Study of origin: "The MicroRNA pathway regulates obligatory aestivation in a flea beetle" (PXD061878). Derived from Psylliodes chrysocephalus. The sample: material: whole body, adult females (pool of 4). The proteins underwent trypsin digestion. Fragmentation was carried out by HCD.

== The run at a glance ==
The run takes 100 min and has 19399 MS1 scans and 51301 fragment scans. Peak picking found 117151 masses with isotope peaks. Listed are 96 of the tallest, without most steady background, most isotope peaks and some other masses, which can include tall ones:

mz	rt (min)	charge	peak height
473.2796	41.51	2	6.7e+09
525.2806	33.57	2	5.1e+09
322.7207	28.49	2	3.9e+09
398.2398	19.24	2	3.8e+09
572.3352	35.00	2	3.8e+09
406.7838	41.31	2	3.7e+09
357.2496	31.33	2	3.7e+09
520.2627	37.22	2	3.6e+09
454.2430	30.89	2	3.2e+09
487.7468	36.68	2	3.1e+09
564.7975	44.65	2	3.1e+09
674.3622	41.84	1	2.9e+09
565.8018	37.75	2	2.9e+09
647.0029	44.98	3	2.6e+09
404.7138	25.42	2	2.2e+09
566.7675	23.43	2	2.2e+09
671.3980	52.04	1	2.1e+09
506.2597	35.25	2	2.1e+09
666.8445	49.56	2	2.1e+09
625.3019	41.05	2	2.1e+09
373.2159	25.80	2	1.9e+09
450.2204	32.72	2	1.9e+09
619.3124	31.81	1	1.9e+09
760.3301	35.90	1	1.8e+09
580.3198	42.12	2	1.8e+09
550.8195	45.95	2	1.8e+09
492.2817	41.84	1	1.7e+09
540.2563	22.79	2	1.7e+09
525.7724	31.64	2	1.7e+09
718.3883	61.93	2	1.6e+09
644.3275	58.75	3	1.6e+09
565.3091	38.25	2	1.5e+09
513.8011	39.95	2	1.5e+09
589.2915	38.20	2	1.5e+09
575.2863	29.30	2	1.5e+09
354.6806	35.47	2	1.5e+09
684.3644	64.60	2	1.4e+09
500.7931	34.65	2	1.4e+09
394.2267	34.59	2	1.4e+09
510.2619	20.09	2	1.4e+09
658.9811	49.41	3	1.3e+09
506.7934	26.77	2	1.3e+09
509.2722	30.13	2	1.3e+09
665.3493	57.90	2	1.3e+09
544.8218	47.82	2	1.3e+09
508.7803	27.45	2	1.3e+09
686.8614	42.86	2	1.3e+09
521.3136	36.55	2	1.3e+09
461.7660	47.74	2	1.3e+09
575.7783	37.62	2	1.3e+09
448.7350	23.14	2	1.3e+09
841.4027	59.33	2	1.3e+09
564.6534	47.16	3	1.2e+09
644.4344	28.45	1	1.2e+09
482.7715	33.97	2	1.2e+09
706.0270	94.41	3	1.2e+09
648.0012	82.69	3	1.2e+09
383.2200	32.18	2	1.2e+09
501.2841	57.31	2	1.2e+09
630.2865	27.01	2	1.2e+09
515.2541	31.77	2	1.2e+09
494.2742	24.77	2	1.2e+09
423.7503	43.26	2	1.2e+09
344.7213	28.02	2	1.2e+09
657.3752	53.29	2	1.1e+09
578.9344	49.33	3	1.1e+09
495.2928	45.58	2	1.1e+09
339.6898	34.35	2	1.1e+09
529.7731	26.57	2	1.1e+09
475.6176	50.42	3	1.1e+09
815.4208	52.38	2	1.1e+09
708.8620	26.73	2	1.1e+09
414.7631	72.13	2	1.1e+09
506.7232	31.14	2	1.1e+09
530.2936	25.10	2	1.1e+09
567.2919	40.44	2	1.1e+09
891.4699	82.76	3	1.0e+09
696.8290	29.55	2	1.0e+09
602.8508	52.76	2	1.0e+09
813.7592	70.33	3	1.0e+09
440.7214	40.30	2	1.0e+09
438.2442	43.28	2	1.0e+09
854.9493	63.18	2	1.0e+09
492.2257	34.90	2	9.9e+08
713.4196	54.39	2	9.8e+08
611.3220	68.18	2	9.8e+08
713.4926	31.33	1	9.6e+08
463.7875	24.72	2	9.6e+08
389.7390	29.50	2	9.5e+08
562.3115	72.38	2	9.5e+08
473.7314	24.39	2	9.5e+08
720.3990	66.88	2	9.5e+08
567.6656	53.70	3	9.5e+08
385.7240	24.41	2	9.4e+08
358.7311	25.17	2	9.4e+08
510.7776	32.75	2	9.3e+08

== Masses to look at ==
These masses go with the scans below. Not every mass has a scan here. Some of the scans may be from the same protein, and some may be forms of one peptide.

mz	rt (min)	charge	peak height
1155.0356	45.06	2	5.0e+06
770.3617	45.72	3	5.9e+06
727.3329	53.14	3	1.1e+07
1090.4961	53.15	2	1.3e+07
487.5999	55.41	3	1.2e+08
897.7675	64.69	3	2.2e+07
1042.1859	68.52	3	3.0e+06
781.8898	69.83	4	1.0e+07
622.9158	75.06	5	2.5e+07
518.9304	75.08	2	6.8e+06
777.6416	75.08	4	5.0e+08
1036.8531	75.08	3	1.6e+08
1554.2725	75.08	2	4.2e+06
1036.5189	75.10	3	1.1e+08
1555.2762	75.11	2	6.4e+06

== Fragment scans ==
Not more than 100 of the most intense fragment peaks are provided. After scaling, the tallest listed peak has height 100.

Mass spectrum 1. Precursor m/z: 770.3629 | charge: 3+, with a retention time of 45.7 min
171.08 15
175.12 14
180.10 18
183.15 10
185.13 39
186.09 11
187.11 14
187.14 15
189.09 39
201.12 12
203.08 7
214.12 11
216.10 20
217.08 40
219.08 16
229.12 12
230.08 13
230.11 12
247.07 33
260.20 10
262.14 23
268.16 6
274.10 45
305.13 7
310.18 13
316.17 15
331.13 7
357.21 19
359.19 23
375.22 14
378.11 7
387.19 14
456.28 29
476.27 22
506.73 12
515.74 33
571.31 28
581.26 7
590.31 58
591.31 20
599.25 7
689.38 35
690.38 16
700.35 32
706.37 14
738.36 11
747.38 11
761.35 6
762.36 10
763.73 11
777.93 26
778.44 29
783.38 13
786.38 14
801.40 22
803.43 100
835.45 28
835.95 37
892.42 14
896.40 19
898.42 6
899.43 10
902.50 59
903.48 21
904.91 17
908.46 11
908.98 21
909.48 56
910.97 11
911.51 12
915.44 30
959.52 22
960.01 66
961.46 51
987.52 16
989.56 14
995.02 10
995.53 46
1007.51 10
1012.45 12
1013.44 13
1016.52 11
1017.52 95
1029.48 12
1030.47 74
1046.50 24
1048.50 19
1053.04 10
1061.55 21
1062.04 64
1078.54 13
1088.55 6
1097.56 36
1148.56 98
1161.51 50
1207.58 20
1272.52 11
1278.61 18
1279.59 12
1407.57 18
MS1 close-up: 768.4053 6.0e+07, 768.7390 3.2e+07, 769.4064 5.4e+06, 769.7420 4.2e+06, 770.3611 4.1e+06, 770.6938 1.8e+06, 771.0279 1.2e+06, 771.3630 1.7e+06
Peak annotations:
y2 +DK: 262.14
y3 +L: 375.22
y4 +T: 476.27
y5 +N: 590.31
y6 +V: 689.38
y7 +N: 803.43
y8 +V: 902.50
y9 +D: 1017.52
y10 +M: 1148.56
y11 +M: 1279.59
b3 +KVE: 357.21
b4 +V: 456.28
b5 +D: 571.31
b6 +E: 700.35
b7 +T: 801.40
b8 +N: 915.44
b9 +N(deam): 1030.47
b9++: 515.74
b10 +M: 1161.51
b10++: 581.26
b12 +MD: 1407.57
b7-H2O: 783.38
b8-NH3: 898.42
b9-H2O: 1012.45
b9-NH3: 1013.44
b9-H2O++: 506.73
int TNN(deam): 331.13
int N(deam)MM: 378.11
Sequence: KVEVDETNN(deam)MMDVNVNTLDK (high, 90%); or KVEVDETN(deam)NMMDVNVNTLDK (very low, 10%)
Too few site-determining ions to place the modification firmly.
From: Uncharacterized protein (PSYICH_LOCUS1754, A0A9P0CJC7)

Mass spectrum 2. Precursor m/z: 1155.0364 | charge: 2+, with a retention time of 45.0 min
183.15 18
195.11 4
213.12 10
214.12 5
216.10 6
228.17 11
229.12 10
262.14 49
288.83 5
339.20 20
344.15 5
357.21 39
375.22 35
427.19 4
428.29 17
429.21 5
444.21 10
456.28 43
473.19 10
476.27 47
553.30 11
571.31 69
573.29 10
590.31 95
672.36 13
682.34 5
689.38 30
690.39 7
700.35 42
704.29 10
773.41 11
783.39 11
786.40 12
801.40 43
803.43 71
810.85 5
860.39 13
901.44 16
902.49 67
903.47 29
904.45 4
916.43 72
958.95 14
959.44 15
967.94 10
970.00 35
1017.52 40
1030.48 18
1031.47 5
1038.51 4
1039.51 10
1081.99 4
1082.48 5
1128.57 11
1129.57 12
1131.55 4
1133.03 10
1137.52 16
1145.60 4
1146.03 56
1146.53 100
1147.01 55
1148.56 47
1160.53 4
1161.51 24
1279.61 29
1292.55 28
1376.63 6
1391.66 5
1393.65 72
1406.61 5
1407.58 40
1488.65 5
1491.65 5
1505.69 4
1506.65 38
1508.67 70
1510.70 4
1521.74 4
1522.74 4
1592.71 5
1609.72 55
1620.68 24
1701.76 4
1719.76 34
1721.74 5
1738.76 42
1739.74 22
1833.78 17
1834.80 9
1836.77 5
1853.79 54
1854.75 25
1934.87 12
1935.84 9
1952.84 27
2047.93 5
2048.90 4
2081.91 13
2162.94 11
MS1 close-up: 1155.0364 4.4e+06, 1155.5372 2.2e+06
The same neutral mass as scan 1, at another charge. A modification may sit on another residue here, which would move the fragments between the two sites. The peaks in common include scan 1's y4, y5, y6, y7, y8, y9, y10 and y11.
Peak annotations:
y2 +DK: 262.14
y3 +L: 375.22
y4 +T: 476.27
y5 +N: 590.31
y6 +V: 689.38
y7 +N: 803.43
y8 +V: 902.49
y9 +D: 1017.52
y10 +M: 1148.56
y11 +M: 1279.61
y12 +N: 1393.65
y13 +N(deam): 1508.67
y14 +T: 1609.72
y15 +E: 1738.76
y16 +D: 1853.79
y17 +V: 1952.84
y18 +E: 2081.91
b2 +KV: 228.17
b3 +E: 357.21
b4 +V: 456.28
b5 +D: 571.31
b6 +E: 700.35
b7 +T: 801.40
b8 +N(deam): 916.43
b9 +N: 1030.48
b10 +M: 1161.51
b11 +M: 1292.55
b12 +D: 1407.58
b12++: 704.29
b13 +V: 1506.65
b14 +N: 1620.68
b14++: 810.85
b15 +V: 1719.76
b15++: 860.39
b16 +N: 1833.78
b17 +T: 1934.87
b17++: 967.94
b18 +L: 2047.93
b19 +D: 2162.94
b19++: 1081.99
y5-NH3: 573.29
y6-NH3: 672.36
y7-NH3: 786.40
y12-NH3: 1376.63
y13-NH3: 1491.65
y14-NH3: 1592.71
y15-NH3: 1721.74
y16-NH3: 1836.77
y17-NH3: 1935.84
y19-NH3++: 1082.48
b3-H2O: 339.20
b5-H2O: 553.30
b6-H2O: 682.34
b7-H2O: 783.39
b13-H2O: 1488.65
b15-H2O: 1701.76
a4: 428.29
a7: 773.41
precursor-H2O++: 1146.03
precursor-NH3++: 1146.53
int VN: 214.12
int NT: 216.10
int VE: 229.12
int EVD: 344.15
int NVNT: 429.21
int NTLD: 444.21
int EVDE: 473.19
Sequence: KVEVDETN(deam)NMMDVNVNTLDK (very high, 99%)
From: Uncharacterized protein (PSYICH_LOCUS1754, A0A9P0CJC7)

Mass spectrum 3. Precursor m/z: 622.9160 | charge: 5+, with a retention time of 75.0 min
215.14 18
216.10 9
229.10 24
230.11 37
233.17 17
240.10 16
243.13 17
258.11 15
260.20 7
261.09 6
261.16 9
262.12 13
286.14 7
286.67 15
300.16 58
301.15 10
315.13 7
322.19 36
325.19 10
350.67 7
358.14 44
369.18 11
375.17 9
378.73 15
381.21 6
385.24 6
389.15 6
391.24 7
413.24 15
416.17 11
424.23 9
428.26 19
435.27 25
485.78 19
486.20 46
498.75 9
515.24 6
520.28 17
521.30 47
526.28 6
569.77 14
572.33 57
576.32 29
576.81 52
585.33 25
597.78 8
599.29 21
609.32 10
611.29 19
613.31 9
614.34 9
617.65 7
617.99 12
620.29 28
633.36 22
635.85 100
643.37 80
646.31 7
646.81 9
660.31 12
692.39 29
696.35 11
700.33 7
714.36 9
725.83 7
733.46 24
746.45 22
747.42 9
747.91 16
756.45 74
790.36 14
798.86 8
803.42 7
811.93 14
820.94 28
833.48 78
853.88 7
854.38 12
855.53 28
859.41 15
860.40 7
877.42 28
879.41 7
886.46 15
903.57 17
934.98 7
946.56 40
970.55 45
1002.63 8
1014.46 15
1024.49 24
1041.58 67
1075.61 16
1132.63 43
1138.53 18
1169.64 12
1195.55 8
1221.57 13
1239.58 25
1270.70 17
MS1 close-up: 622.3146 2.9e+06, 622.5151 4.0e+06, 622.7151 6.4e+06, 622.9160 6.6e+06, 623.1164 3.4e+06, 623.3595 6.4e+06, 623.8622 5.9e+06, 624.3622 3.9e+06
Peak annotations:
y2 +FR: 322.19
y3 +L: 435.27
y4 +H: 572.33
y4++: 286.67
y5 +A: 643.37
y6 +L: 756.45
y6++: 378.73
y7 +V: 855.53
y7++: 428.26
y8 +D: 970.55
y8++: 485.78
y9 +A: 1041.58
y9++: 521.30
y10 +Q: 1169.64
y10++: 585.33
y11 +T: 1270.70
y11++: 635.85
y11+++: 424.23
y12++ +I: 692.39
y14++ +EQ: 820.94
y15++ +M: 886.46
y16++ +P: 934.98
b2 +LF: 261.16
b4 +QH: 526.28
b5 +S: 613.31
b6 +T: 714.36
b7 +Y: 877.42
b8 +F: 1024.49
b9 +N: 1138.53
b9++: 569.77
b10 +T: 1239.58
b10++: 620.29
b13++ +PME: 798.86
y10-H2O++: 576.32
y10-NH3++: 576.81
y13-H2O++: 747.42
y13-NH3++: 747.91
y14-H2O++: 811.93
b6-H2O: 696.35
b7-H2O: 859.41
b7-NH3: 860.40
b10-H2O: 1221.57
b10-H2O++: 611.29
b11-NH3++: 660.31
b12-NH3++: 725.83
b13-NH3++: 790.36
b14-H2O++: 853.88
b14-NH3++: 854.38
a2: 233.17
int IT: 215.14
int NT: 216.10
int PM: 229.10
int TQ: 230.11
int EQ-H2O: 240.10
int EQ: 258.11
int ME: 261.09
int FN: 262.12
int ADV: 286.14
int TQA: 301.15
int QAD: 315.13
int PME: 358.14
int MEQ: 389.15
int PMEQ: 486.20
int PMEQI: 599.29
int PMEQIT: 700.33
Sequence: LFQHSTYFNTPMEQITQADVLAHLFR as its M+3 isotope (very high, 99%)
From: Uncharacterized protein (PSYICH_LOCUS1754, A0A9P0CJC7)

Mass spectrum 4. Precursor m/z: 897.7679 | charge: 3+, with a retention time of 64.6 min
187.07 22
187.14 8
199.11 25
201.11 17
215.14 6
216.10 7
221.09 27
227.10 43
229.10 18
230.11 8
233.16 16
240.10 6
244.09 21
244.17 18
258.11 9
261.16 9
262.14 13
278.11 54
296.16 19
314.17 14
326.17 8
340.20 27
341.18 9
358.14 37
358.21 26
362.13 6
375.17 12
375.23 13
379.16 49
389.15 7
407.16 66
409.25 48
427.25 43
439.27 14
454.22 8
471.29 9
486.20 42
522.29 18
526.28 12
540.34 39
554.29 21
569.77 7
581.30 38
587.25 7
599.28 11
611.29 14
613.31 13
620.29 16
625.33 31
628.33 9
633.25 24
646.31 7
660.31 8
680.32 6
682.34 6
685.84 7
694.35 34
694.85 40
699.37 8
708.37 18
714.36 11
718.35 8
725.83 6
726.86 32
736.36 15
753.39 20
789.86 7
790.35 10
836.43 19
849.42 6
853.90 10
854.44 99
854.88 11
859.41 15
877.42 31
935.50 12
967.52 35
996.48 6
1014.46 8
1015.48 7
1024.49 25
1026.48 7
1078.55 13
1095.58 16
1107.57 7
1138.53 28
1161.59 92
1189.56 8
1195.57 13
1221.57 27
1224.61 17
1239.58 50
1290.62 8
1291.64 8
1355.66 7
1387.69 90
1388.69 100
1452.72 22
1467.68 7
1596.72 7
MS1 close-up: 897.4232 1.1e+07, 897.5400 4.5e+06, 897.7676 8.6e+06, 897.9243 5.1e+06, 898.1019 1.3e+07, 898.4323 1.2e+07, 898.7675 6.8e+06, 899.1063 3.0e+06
Peak annotations:
y3 +LAH: 340.20
y4 +V: 439.27
y5 +D: 554.29
y6 +A: 625.33
y7 +Q: 753.39
y8 +T: 854.44
y9 +I: 967.52
y10 +Q: 1095.58
y11 +E: 1224.61
y12 +M: 1355.66
y13 +P: 1452.72
y13++: 726.86
b2 +LF: 261.16
b4 +QH: 526.28
b5 +S: 613.31
b6 +T: 714.36
b7 +Y: 877.42
b8 +F: 1024.49
b9 +N: 1138.53
b9++: 569.77
b10 +T: 1239.58
b10++: 620.29
b12 +PM: 1467.68
b13 +E: 1596.72
y7-NH3: 736.36
y8-H2O: 836.43
y10-NH3: 1078.55
y13-NH3++: 718.35
b7-H2O: 859.41
b10-H2O: 1221.57
b10-H2O++: 611.29
b11-NH3++: 660.31
b12-NH3++: 725.83
b13-H2O++: 789.86
b13-NH3++: 790.35
a2: 233.16
int PME: 358.14
int MEQ: 389.15
int PMEQ: 486.20
int PMEQI: 599.28
Sequence: LFQHSTYFNTPMEQITQADVLAH (very high, 99%)
From: Uncharacterized protein (PSYICH_LOCUS1754, A0A9P0CJC7)

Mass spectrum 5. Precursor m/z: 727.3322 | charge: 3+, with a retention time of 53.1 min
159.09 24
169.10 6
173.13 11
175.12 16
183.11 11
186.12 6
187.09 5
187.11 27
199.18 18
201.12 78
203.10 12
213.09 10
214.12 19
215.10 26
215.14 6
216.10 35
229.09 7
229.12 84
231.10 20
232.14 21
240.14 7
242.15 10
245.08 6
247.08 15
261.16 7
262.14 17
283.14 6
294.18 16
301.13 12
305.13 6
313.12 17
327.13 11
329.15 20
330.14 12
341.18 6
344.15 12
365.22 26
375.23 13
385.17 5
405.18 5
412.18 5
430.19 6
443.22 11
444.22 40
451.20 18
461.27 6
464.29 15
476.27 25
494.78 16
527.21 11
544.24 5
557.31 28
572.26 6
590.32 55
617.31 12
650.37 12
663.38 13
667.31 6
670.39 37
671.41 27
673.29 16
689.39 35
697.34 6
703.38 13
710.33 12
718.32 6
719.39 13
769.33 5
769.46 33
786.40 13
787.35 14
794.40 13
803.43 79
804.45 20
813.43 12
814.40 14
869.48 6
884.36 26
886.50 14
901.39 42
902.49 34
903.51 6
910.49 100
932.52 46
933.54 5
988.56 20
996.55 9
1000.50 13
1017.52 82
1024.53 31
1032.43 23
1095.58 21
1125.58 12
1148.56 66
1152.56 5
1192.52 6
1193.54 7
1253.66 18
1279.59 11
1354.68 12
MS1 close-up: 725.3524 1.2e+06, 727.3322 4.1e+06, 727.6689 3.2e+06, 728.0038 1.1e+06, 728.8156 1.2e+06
Relative to scan 2, this peptide measures about 129.08 Da lighter. Shared peaks include that scan's y4, y5, y6, y7, y8, y9, y10 and y11. Moved by the same mass: that scan's b8 to 787.35 (b7 here), b9 to 901.39 (b8 here), b10 to 1032.43 (b9 here).
Peak annotations:
y2 +DK: 262.14
y3 +L: 375.23
y4 +T: 476.27
y5 +N: 590.32
y6 +V: 689.39
y7 +N: 803.43
y8 +V: 902.49
y9 +D: 1017.52
y10 +M: 1148.56
y11 +M: 1279.59
b2 +VE: 229.12
b4 +VD: 443.22
b5 +E: 572.26
b7 +TN: 787.35
b8 +N: 901.39
b9 +M: 1032.43
y7-NH3: 786.40
y9-NH3: 1000.50
b7-H2O: 769.33
b8-NH3: 884.36
a2: 201.12
int TNN: 330.14
int EVD: 344.15
Sequence: VEVDETNNMMDVNVNTLDK (very high, 99%)
From: Uncharacterized protein (PSYICH_LOCUS1754, A0A9P0CJC7)
Likely also present: VDNTNPYWVAFK (2+, m/z 727.36): b2 215.10, y2 294.18, b3 329.15, y3 365.22, b4 430.19, y4 464.29, b5 544.24, y5 650.37, y6 813.43, y7 910.49, y8 1024.53, y9 1125.58

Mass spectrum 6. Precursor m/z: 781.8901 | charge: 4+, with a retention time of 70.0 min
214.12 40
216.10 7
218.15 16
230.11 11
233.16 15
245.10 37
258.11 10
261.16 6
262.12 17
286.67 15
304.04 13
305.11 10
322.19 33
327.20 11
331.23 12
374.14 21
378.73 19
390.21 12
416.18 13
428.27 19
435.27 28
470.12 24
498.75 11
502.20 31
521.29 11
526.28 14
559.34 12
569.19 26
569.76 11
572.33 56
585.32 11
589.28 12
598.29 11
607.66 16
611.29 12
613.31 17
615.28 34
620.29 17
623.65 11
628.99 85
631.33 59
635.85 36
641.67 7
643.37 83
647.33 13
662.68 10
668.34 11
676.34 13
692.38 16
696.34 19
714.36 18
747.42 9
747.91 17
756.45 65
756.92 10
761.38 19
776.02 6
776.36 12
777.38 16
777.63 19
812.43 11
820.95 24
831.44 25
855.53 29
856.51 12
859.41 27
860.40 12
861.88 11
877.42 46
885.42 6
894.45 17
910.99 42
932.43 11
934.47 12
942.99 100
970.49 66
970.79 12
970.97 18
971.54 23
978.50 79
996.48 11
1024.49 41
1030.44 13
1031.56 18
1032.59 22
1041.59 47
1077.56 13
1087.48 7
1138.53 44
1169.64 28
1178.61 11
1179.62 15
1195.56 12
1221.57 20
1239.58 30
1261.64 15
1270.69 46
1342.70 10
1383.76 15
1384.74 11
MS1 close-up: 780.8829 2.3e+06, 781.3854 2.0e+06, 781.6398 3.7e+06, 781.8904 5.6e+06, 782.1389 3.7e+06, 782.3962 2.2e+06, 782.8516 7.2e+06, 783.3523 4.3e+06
Peak annotations:
y2 +FR: 322.19
y3 +L: 435.27
y4 +H: 572.33
y4++: 286.67
y5 +A: 643.37
y6 +L: 756.45
y6++: 378.73
y7 +V: 855.53
y7++: 428.27
y9 +AD: 1041.59
y9++: 521.29
y10 +Q: 1169.64
y10++: 585.32
y11 +T: 1270.69
y11++: 635.85
y12 +I: 1383.76
y12++: 692.38
y14++ +EQ: 820.95
y15++ +M(ox): 894.45
y16++ +P: 942.99
y16+++: 628.99
y17+++ +T: 662.68
b2 +LF: 261.16
b4 +QH: 526.28
b5 +S: 613.31
b6 +T: 714.36
b7 +Y: 877.42
b8 +F: 1024.49
b9 +N: 1138.53
b9++: 569.76
b10 +T: 1239.58
b10++: 620.29
y13-H2O++: 747.42
y13-NH3++: 747.91
y14-NH3++: 812.43
y16-CH4SO++: 910.99
y16-NH3++: 934.47
b6-H2O: 696.34
b7-H2O: 859.41
b7-NH3: 860.40
b10-H2O: 1221.57
b10-H2O++: 611.29
b14-H2O++: 861.88
a2: 233.16
precursor-NH3++++: 777.38
int NT: 216.10
int TQ: 230.11
int PM(ox): 245.10
int EQ: 258.11
int FN: 262.12
int PM(ox)E: 374.14
int TQAD: 416.18
int PM(ox)EQ: 502.20
int PM(ox)EQI: 615.28
precursor-NH3++++ isotope: 777.63
Sequence: LFQHSTYFNTPM(ox)EQITQADVLAHLFR as its M+1 isotope (very high, 98%)
From: Uncharacterized protein (PSYICH_LOCUS1754, A0A9P0CJC7)

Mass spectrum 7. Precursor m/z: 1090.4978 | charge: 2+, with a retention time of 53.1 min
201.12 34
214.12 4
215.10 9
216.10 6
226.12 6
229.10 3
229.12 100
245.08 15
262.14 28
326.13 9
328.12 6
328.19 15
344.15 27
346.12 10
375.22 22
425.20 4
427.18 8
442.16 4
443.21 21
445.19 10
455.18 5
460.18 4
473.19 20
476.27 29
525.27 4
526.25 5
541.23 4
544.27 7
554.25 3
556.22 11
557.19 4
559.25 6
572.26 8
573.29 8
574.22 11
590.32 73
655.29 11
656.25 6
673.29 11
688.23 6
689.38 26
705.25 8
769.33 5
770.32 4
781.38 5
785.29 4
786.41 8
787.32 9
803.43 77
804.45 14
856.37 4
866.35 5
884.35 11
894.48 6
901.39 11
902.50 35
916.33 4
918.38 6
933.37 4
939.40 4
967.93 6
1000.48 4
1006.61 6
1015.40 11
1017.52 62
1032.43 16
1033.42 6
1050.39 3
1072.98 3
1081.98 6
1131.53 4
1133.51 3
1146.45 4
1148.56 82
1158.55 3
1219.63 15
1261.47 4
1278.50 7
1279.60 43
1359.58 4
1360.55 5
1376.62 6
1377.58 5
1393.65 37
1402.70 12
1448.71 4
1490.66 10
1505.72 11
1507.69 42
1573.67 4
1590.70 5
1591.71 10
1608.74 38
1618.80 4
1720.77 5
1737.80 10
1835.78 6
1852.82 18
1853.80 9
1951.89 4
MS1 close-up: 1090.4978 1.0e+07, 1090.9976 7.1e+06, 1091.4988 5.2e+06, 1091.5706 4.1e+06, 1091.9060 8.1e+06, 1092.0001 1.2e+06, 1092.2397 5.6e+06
The same neutral mass as scan 5, in a different charge state and at about the same time. The peaks in common include scan 5's y4, y5, y6, y7, y8, y9, y10 and y11.
Peak annotations:
y2 +DK: 262.14
y3 +L: 375.22
y4 +T: 476.27
y5 +N: 590.32
y6 +V: 689.38
y7 +N: 803.43
y8 +V: 902.50
y9 +D: 1017.52
y10 +M: 1148.56
y11 +M: 1279.60
y12 +N: 1393.65
y13 +N: 1507.69
y14 +T: 1608.74
y16 +DE: 1852.82
y17 +V: 1951.89
b2 +VE: 229.12
b3 +V: 328.19
b4 +D: 443.21
b5 +E: 572.26
b8 +TNN: 901.39
b9 +M: 1032.43
b11 +MD: 1278.50
y5-NH3: 573.29
y10-NH3: 1131.53
y12-NH3: 1376.62
y13-NH3: 1490.66
y14-NH3: 1591.71
y16-NH3: 1835.78
y17-NH3++: 967.93
b4-H2O: 425.20
b5-H2O: 554.25
b6-H2O: 655.29
b7-NH3: 770.32
b9-NH3: 1015.40
b10-NH3: 1146.45
b11-NH3: 1261.47
b12-NH3: 1360.55
a2: 201.12
a5: 544.27
precursor-NH3++: 1081.98
int VN: 214.12
int VD: 215.10
int TN: 216.10
int NN: 229.10
int DE: 245.08
int EVD-H2O: 326.13
int EVD: 344.15
int DET: 346.12
int VDET: 445.19
int EVDE: 473.19
Sequence: VEVDETNNMMDVNVNTLDK (very high, 99%)
From: Uncharacterized protein (PSYICH_LOCUS1754, A0A9P0CJC7)

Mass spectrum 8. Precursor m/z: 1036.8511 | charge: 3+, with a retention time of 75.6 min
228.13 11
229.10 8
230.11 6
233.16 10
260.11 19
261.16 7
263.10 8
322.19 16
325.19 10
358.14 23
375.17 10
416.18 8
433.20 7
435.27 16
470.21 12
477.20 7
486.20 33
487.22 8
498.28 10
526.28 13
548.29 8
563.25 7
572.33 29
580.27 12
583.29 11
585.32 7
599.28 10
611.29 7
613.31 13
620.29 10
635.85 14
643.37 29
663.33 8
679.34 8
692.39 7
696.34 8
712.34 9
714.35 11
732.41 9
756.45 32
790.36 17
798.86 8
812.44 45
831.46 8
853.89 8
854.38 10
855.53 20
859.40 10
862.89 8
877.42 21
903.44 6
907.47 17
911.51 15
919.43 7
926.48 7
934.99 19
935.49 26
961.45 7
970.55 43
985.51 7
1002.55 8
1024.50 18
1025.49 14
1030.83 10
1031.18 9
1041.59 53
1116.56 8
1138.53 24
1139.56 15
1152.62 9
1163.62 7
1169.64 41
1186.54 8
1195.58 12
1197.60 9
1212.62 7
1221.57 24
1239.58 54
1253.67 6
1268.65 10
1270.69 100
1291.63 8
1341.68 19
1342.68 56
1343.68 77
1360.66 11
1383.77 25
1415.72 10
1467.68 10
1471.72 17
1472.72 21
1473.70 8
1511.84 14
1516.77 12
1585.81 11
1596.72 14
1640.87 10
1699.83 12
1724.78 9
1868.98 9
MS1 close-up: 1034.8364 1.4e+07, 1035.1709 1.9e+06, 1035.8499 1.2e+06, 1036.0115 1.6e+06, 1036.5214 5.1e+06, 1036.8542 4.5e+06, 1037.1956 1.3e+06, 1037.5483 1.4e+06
Peak annotations:
y2 +FR: 322.19
y3 +L: 435.27
y4 +H: 572.33
y5 +A: 643.37
y6 +L: 756.45
y7 +V: 855.53
y8 +D: 970.55
y9 +A: 1041.59
y10 +Q: 1169.64
y10++: 585.32
y11 +T: 1270.69
y11++: 635.85
y12 +I: 1383.77
y12++: 692.39
y13 +Q: 1511.84
y14 +E: 1640.87
y16 +PM: 1868.98
y16++: 934.99
y17++ +T: 985.51
y20++ +YFN: 1197.60
y22++ +ST: 1291.63
b2 +LF: 261.16
b4 +QH: 526.28
b5 +S: 613.31
b6 +T: 714.35
b7 +Y: 877.42
b8 +F: 1024.50
b9 +N: 1138.53
b10 +T: 1239.58
b10++: 620.29
b12 +PM: 1467.68
b13 +E: 1596.72
b13++: 798.86
b14 +Q: 1724.78
b14++: 862.89
b15++ +I: 919.43
y10-NH3: 1152.62
y11-NH3: 1253.67
y14-NH3++: 812.44
y16-NH3++: 926.48
b6-H2O: 696.34
b7-H2O: 859.40
b10-H2O: 1221.57
b10-H2O++: 611.29
b13-NH3++: 790.36
b14-H2O++: 853.89
b14-NH3++: 854.38
b16-NH3++: 961.45
b17-NH3++: 1025.49
a2: 233.16
a4: 498.28
precursor-NH3+++: 1030.83
int PM: 229.10
int TQ: 230.11
int PME: 358.14
int TQAD: 416.18
int PMEQ: 486.20
int PMEQI: 599.28
y16++ isotope: 935.49
Sequence: LFQHSTYFNTPMEQITQADVLAHLFR as its M+1 isotope (very high, 99%)
From: Uncharacterized protein (PSYICH_LOCUS1754, A0A9P0CJC7)

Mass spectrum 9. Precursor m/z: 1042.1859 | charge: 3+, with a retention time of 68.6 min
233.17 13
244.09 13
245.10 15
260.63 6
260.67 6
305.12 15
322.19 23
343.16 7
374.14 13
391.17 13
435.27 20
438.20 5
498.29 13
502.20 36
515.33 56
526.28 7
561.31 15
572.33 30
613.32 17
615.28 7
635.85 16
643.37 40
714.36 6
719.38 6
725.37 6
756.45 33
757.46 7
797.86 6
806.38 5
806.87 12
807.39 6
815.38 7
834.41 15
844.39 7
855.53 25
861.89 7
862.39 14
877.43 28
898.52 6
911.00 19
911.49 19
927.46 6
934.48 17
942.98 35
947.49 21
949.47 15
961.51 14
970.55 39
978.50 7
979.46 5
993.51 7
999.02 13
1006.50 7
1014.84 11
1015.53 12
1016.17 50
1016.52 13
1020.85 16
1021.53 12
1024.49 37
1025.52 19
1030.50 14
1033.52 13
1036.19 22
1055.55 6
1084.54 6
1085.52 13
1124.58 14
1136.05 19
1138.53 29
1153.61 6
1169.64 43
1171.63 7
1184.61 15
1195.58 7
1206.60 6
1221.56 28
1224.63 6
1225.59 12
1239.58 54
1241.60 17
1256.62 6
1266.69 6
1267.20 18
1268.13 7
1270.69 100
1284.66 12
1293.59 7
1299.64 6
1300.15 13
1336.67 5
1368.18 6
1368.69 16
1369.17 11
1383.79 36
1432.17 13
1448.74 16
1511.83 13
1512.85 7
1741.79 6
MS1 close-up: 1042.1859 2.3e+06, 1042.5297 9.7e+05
Peak annotations:
y2 +FR: 322.19
y3 +L: 435.27
y4 +H: 572.33
y5 +A: 643.37
y6 +L: 756.45
y7 +V: 855.53
y8 +D: 970.55
y10 +QA: 1169.64
y11 +T: 1270.69
y11++: 635.85
y12 +I: 1383.79
y13 +Q: 1511.83
y16++ +PM(ox)E: 942.98
y17++ +T: 993.51
y22++: 1299.64
y23++ +H: 1368.18
y24++ +Q: 1432.17
b4: 526.28
b5 +S: 613.32
b6 +T: 714.36
b7 +Y: 877.43
b8 +F: 1024.49
b9 +N: 1138.53
b10 +T: 1239.58
b13++ +PM(ox)E: 806.87
y16-NH3++: 934.48
y17-CH4SO++: 961.51
b10-H2O: 1221.56
b13-H2O++: 797.86
b14-H2O++: 861.89
b14-NH3++: 862.39
a2: 233.17
a4: 498.29
precursor-NH3+++: 1036.19
int PM(ox): 245.10
int PM(ox)E: 374.14
int PM(ox)EQ: 502.20
int PM(ox)EQI: 615.28
y23++ isotope: 1368.69
Sequence: LFQHSTYFNTPM(ox)EQITQADVLAHLFR as its M+1 isotope (very high, 98%)
From: Uncharacterized protein (PSYICH_LOCUS1754, A0A9P0CJC7)

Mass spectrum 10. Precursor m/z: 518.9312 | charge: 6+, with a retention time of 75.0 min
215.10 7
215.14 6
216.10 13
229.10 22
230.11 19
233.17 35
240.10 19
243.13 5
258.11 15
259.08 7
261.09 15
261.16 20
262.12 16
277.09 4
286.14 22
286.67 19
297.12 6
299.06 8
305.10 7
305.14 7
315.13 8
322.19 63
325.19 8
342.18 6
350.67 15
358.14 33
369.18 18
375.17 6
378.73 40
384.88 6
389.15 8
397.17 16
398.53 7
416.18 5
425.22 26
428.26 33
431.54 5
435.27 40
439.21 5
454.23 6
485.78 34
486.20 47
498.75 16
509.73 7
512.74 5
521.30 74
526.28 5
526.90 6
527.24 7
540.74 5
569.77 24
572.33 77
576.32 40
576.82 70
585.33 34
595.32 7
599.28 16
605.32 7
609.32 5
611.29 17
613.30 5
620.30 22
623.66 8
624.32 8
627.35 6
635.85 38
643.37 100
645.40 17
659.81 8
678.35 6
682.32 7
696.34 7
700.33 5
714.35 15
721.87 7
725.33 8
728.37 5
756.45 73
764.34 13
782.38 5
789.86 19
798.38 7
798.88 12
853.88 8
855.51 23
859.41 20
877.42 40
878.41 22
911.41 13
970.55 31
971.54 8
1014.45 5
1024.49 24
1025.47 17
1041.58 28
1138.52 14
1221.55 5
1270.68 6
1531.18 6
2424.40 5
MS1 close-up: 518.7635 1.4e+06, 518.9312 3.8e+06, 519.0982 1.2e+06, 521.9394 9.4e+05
Peak annotations:
y2 +FR: 322.19
y3 +L: 435.27
y4 +H: 572.33
y4++: 286.67
y5 +A: 643.37
y6 +L: 756.45
y6++: 378.73
y7 +V: 855.51
y7++: 428.26
y8 +D: 970.55
y8++: 485.78
y9 +A: 1041.58
y9++: 521.30
y10++ +Q: 585.33
y11 +T: 1270.68
y11++: 635.85
y16+++: 623.66
b2 +LF: 261.16
b4 +QH: 526.28
b5 +S: 613.30
b6 +T: 714.35
b7 +Y: 877.42
b7++: 439.21
b8 +F: 1024.49
b8++: 512.74
b9 +N: 1138.52
b9++: 569.77
b10++ +T: 620.30
b13++ +PME: 798.88
y10-H2O++: 576.32
y10-NH3++: 576.82
b6-H2O: 696.34
b7-H2O: 859.41
b10-H2O: 1221.55
b10-H2O++: 611.29
b11-H2O++: 659.81
b12-H2O++: 725.33
b13-H2O++: 789.86
b14-H2O++: 853.88
b17-NH3++: 1025.47
a2: 233.17
int DV: 215.10
int IT: 215.14
int NT: 216.10
int PM: 229.10
int TQ: 230.11
int EQ-H2O: 240.10
int EQ: 258.11
int ME: 261.09
int FN: 262.12
int ADV: 286.14
int QAD: 315.13
int PME: 358.14
int MEQ: 389.15
int TQAD: 416.18
int PMEQ: 486.20
int PMEQI: 599.28
Sequence: LFQHSTYFNTPMEQITQADVLAHLFR as its M+1 isotope (very high, 98%)
From: Uncharacterized protein (PSYICH_LOCUS1754, A0A9P0CJC7)

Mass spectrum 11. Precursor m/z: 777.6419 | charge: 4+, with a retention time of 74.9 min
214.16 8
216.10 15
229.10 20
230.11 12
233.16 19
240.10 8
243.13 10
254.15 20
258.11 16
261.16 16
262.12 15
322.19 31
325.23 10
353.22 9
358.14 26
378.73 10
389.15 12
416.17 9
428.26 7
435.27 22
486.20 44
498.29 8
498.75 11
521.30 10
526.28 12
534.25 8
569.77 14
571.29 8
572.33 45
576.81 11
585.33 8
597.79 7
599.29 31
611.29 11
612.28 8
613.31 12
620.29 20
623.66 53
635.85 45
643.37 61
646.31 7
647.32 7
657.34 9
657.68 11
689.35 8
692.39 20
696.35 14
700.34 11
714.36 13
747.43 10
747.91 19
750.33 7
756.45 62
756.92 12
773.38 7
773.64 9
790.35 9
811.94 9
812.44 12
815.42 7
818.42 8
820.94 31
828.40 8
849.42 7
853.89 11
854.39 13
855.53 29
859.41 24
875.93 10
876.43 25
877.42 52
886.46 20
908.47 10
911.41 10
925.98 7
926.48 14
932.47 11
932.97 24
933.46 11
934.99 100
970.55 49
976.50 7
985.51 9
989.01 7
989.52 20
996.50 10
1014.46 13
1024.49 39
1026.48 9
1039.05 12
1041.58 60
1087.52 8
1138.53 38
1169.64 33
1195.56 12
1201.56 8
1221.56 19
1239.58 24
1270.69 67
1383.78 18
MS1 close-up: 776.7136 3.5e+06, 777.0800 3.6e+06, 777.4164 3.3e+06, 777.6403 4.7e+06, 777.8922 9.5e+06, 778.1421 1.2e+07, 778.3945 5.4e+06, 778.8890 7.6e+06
Relative to scan 4, this peptide measures about 416.26 Da heavier. Shared peaks include that scan's b5, b6, b7, b8, b9, b9++, b10 and b10++. Shifted by that mass: that scan's y3 to 756.45 (y6 here), y4 to 855.53 (y7 here), y5 to 970.55 (y8 here), y6 to 1041.58 (y9 here), y7 to 1169.64 (y10 here).
Peak annotations:
y2 +FR: 322.19
y3 +L: 435.27
y4 +H: 572.33
y5 +A: 643.37
y6 +L: 756.45
y6++: 378.73
y7 +V: 855.53
y7++: 428.26
y8 +D: 970.55
y9 +A: 1041.58
y9++: 521.30
y10 +Q: 1169.64
y10++: 585.33
y11 +T: 1270.69
y11++: 635.85
y12 +I: 1383.78
y12++: 692.39
y14++ +EQ: 820.94
y15++ +M: 886.46
y16++ +P: 934.99
y16+++: 623.66
y17++ +T: 985.51
y17+++: 657.34
b2 +LF: 261.16
b4 +QH: 526.28
b5 +S: 613.31
b6 +T: 714.36
b7 +Y: 877.42
b8 +F: 1024.49
b9 +N: 1138.53
b9++: 569.77
b10 +T: 1239.58
b10++: 620.29
y10-NH3++: 576.81
y13-NH3++: 747.91
y14-H2O++: 811.94
y16-H2O++: 925.98
y16-NH3++: 926.48
y17-H2O++: 976.50
b6-H2O: 696.35
b7-H2O: 859.41
b10-H2O: 1221.56
b10-H2O++: 611.29
b13-NH3++: 790.35
b14-H2O++: 853.89
b14-NH3++: 854.39
a2: 233.16
a4: 498.29
a7: 849.42
a8: 996.50
precursor-NH3++++: 773.38
int NT: 216.10
int PM: 229.10
int TQ: 230.11
int EQ-H2O: 240.10
int EQ: 258.11
int FN: 262.12
int PME: 358.14
int MEQ: 389.15
int PMEQ: 486.20
int PMEQI: 599.29
int PMEQIT: 700.34
precursor-NH3++++ isotope: 773.64
y14-H2O++ isotope: 812.44
Sequence: LFQHSTYFNTPMEQITQADVLAHLFR (very high, 99%)
From: Uncharacterized protein (PSYICH_LOCUS1754, A0A9P0CJC7)

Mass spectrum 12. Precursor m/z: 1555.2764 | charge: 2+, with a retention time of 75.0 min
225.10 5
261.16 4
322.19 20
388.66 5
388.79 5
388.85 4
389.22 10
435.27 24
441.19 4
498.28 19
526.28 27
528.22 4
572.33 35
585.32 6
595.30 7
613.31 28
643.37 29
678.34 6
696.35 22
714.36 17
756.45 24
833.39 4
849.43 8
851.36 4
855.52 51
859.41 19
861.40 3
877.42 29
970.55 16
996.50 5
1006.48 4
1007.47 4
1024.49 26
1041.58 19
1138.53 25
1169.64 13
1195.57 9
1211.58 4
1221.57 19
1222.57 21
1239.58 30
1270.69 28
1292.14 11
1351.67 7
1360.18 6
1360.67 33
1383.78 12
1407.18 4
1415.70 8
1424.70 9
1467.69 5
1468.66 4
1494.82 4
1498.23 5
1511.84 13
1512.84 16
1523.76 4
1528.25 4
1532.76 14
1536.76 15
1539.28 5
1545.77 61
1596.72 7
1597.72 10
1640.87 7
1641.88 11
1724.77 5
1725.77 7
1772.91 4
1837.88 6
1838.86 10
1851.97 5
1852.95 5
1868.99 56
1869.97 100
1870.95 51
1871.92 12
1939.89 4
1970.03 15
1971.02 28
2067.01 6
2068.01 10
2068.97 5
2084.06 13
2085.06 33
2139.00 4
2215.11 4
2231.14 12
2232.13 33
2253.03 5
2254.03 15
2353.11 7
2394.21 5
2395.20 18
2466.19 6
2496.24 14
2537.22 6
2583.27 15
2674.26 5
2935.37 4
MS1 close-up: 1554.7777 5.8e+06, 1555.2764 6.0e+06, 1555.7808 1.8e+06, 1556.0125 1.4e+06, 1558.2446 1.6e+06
Peak annotations:
y2 +FR: 322.19
y3 +L: 435.27
y4 +H: 572.33
y5 +A: 643.37
y6 +L: 756.45
y7 +V: 855.52
y8 +D: 970.55
y9 +A: 1041.58
y10 +Q: 1169.64
y11 +T: 1270.69
y12 +I: 1383.78
y13 +Q(deam): 1512.84
y14 +E: 1641.88
y15 +M: 1772.91
y16 +P: 1869.97
y17 +T: 1971.02
y18 +N: 2085.06
y19 +F: 2232.13
y20 +Y: 2395.20
y21 +T: 2496.24
y22 +S: 2583.27
y22++: 1292.14
y23++ +H: 1360.67
y24++ +Q: 1424.70
y25++ +F: 1498.23
b2 +LF: 261.16
b3 +Q: 389.22
b4 +H: 526.28
b5 +S: 613.31
b6 +T: 714.36
b7 +Y: 877.42
b8 +F: 1024.49
b9 +N: 1138.53
b10 +T: 1239.58
b12 +PM: 1467.69
b13 +E: 1596.72
b14 +Q(deam): 1725.77
b15 +I: 1838.86
b16 +T: 1939.89
b18 +QA: 2139.00
b19 +D: 2254.03
b20 +V: 2353.11
b21 +L: 2466.19
b22 +A: 2537.22
b23 +H: 2674.26
y13-H2O: 1494.82
y16-H2O: 1851.97
y16-NH3: 1852.95
y18-H2O: 2067.01
y18-NH3: 2068.01
y19-NH3: 2215.11
y23-H2O++: 1351.67
y24-H2O++: 1415.70
b5-H2O: 595.30
b6-H2O: 696.35
b7-H2O: 859.41
b8-H2O: 1006.48
b8-NH3: 1007.47
b10-H2O: 1221.57
b10-NH3: 1222.57
a4: 498.28
a5: 585.32
a7: 849.43
a8: 996.50
a10: 1211.58
precursor-H2O++: 1545.77
int HS: 225.10
b13 isotope: 1597.72
Sequence: LFQHSTYFNTPMEQ(deam)ITQADVLAHLFR as its M+1 isotope (high, 90%)
From: Uncharacterized protein (PSYICH_LOCUS1754, A0A9P0CJC7)

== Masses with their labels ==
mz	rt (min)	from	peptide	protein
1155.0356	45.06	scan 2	KVEVDETN(deam)NMMDVNVNTLDK	Uncharacterized protein (A0A9P0CJC7)
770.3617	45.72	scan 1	KVEVDETNN(deam)MMDVNVNTLDK (site uncertain)	Uncharacterized protein (A0A9P0CJC7)
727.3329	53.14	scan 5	VEVDETNNMMDVNVNTLDK	Uncharacterized protein (A0A9P0CJC7)
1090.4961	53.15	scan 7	VEVDETNNMMDVNVNTLDK	Uncharacterized protein (A0A9P0CJC7)
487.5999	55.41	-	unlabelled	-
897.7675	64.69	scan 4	LFQHSTYFNTPMEQITQADVLAH	Uncharacterized protein (A0A9P0CJC7)
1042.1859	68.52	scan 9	LFQHSTYFNTPM(ox)EQITQADVLAHLFR as its M+1 isotope	Uncharacterized protein (A0A9P0CJC7)
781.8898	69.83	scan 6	LFQHSTYFNTPM(ox)EQITQADVLAHLFR as its M+1 isotope	Uncharacterized protein (A0A9P0CJC7)
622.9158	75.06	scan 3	LFQHSTYFNTPMEQITQADVLAHLFR as its M+3 isotope	Uncharacterized protein (A0A9P0CJC7)
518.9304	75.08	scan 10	LFQHSTYFNTPMEQITQADVLAHLFR as its M+1 isotope	Uncharacterized protein (A0A9P0CJC7)
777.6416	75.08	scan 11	LFQHSTYFNTPMEQITQADVLAHLFR	Uncharacterized protein (A0A9P0CJC7)
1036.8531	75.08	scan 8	LFQHSTYFNTPMEQITQADVLAHLFR as its M+1 isotope	Uncharacterized protein (A0A9P0CJC7)
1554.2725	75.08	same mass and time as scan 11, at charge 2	LFQHSTYFNTPMEQITQADVLAHLFR	Uncharacterized protein (A0A9P0CJC7)
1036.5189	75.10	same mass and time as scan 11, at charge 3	LFQHSTYFNTPMEQITQADVLAHLFR	Uncharacterized protein (A0A9P0CJC7)
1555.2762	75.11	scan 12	LFQHSTYFNTPMEQ(deam)ITQADVLAHLFR as its M+1 isotope	Uncharacterized protein (A0A9P0CJC7)

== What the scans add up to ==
- Scans 1, 2, 3, 4, 5, 6, 7, 8, 9, 10, 11 and 12: 4 peptides of Uncharacterized protein (PSYICH_LOCUS1754, A0A9P0CJC7). These scans cover residues 67-86 and 89-114 of its 466 residues.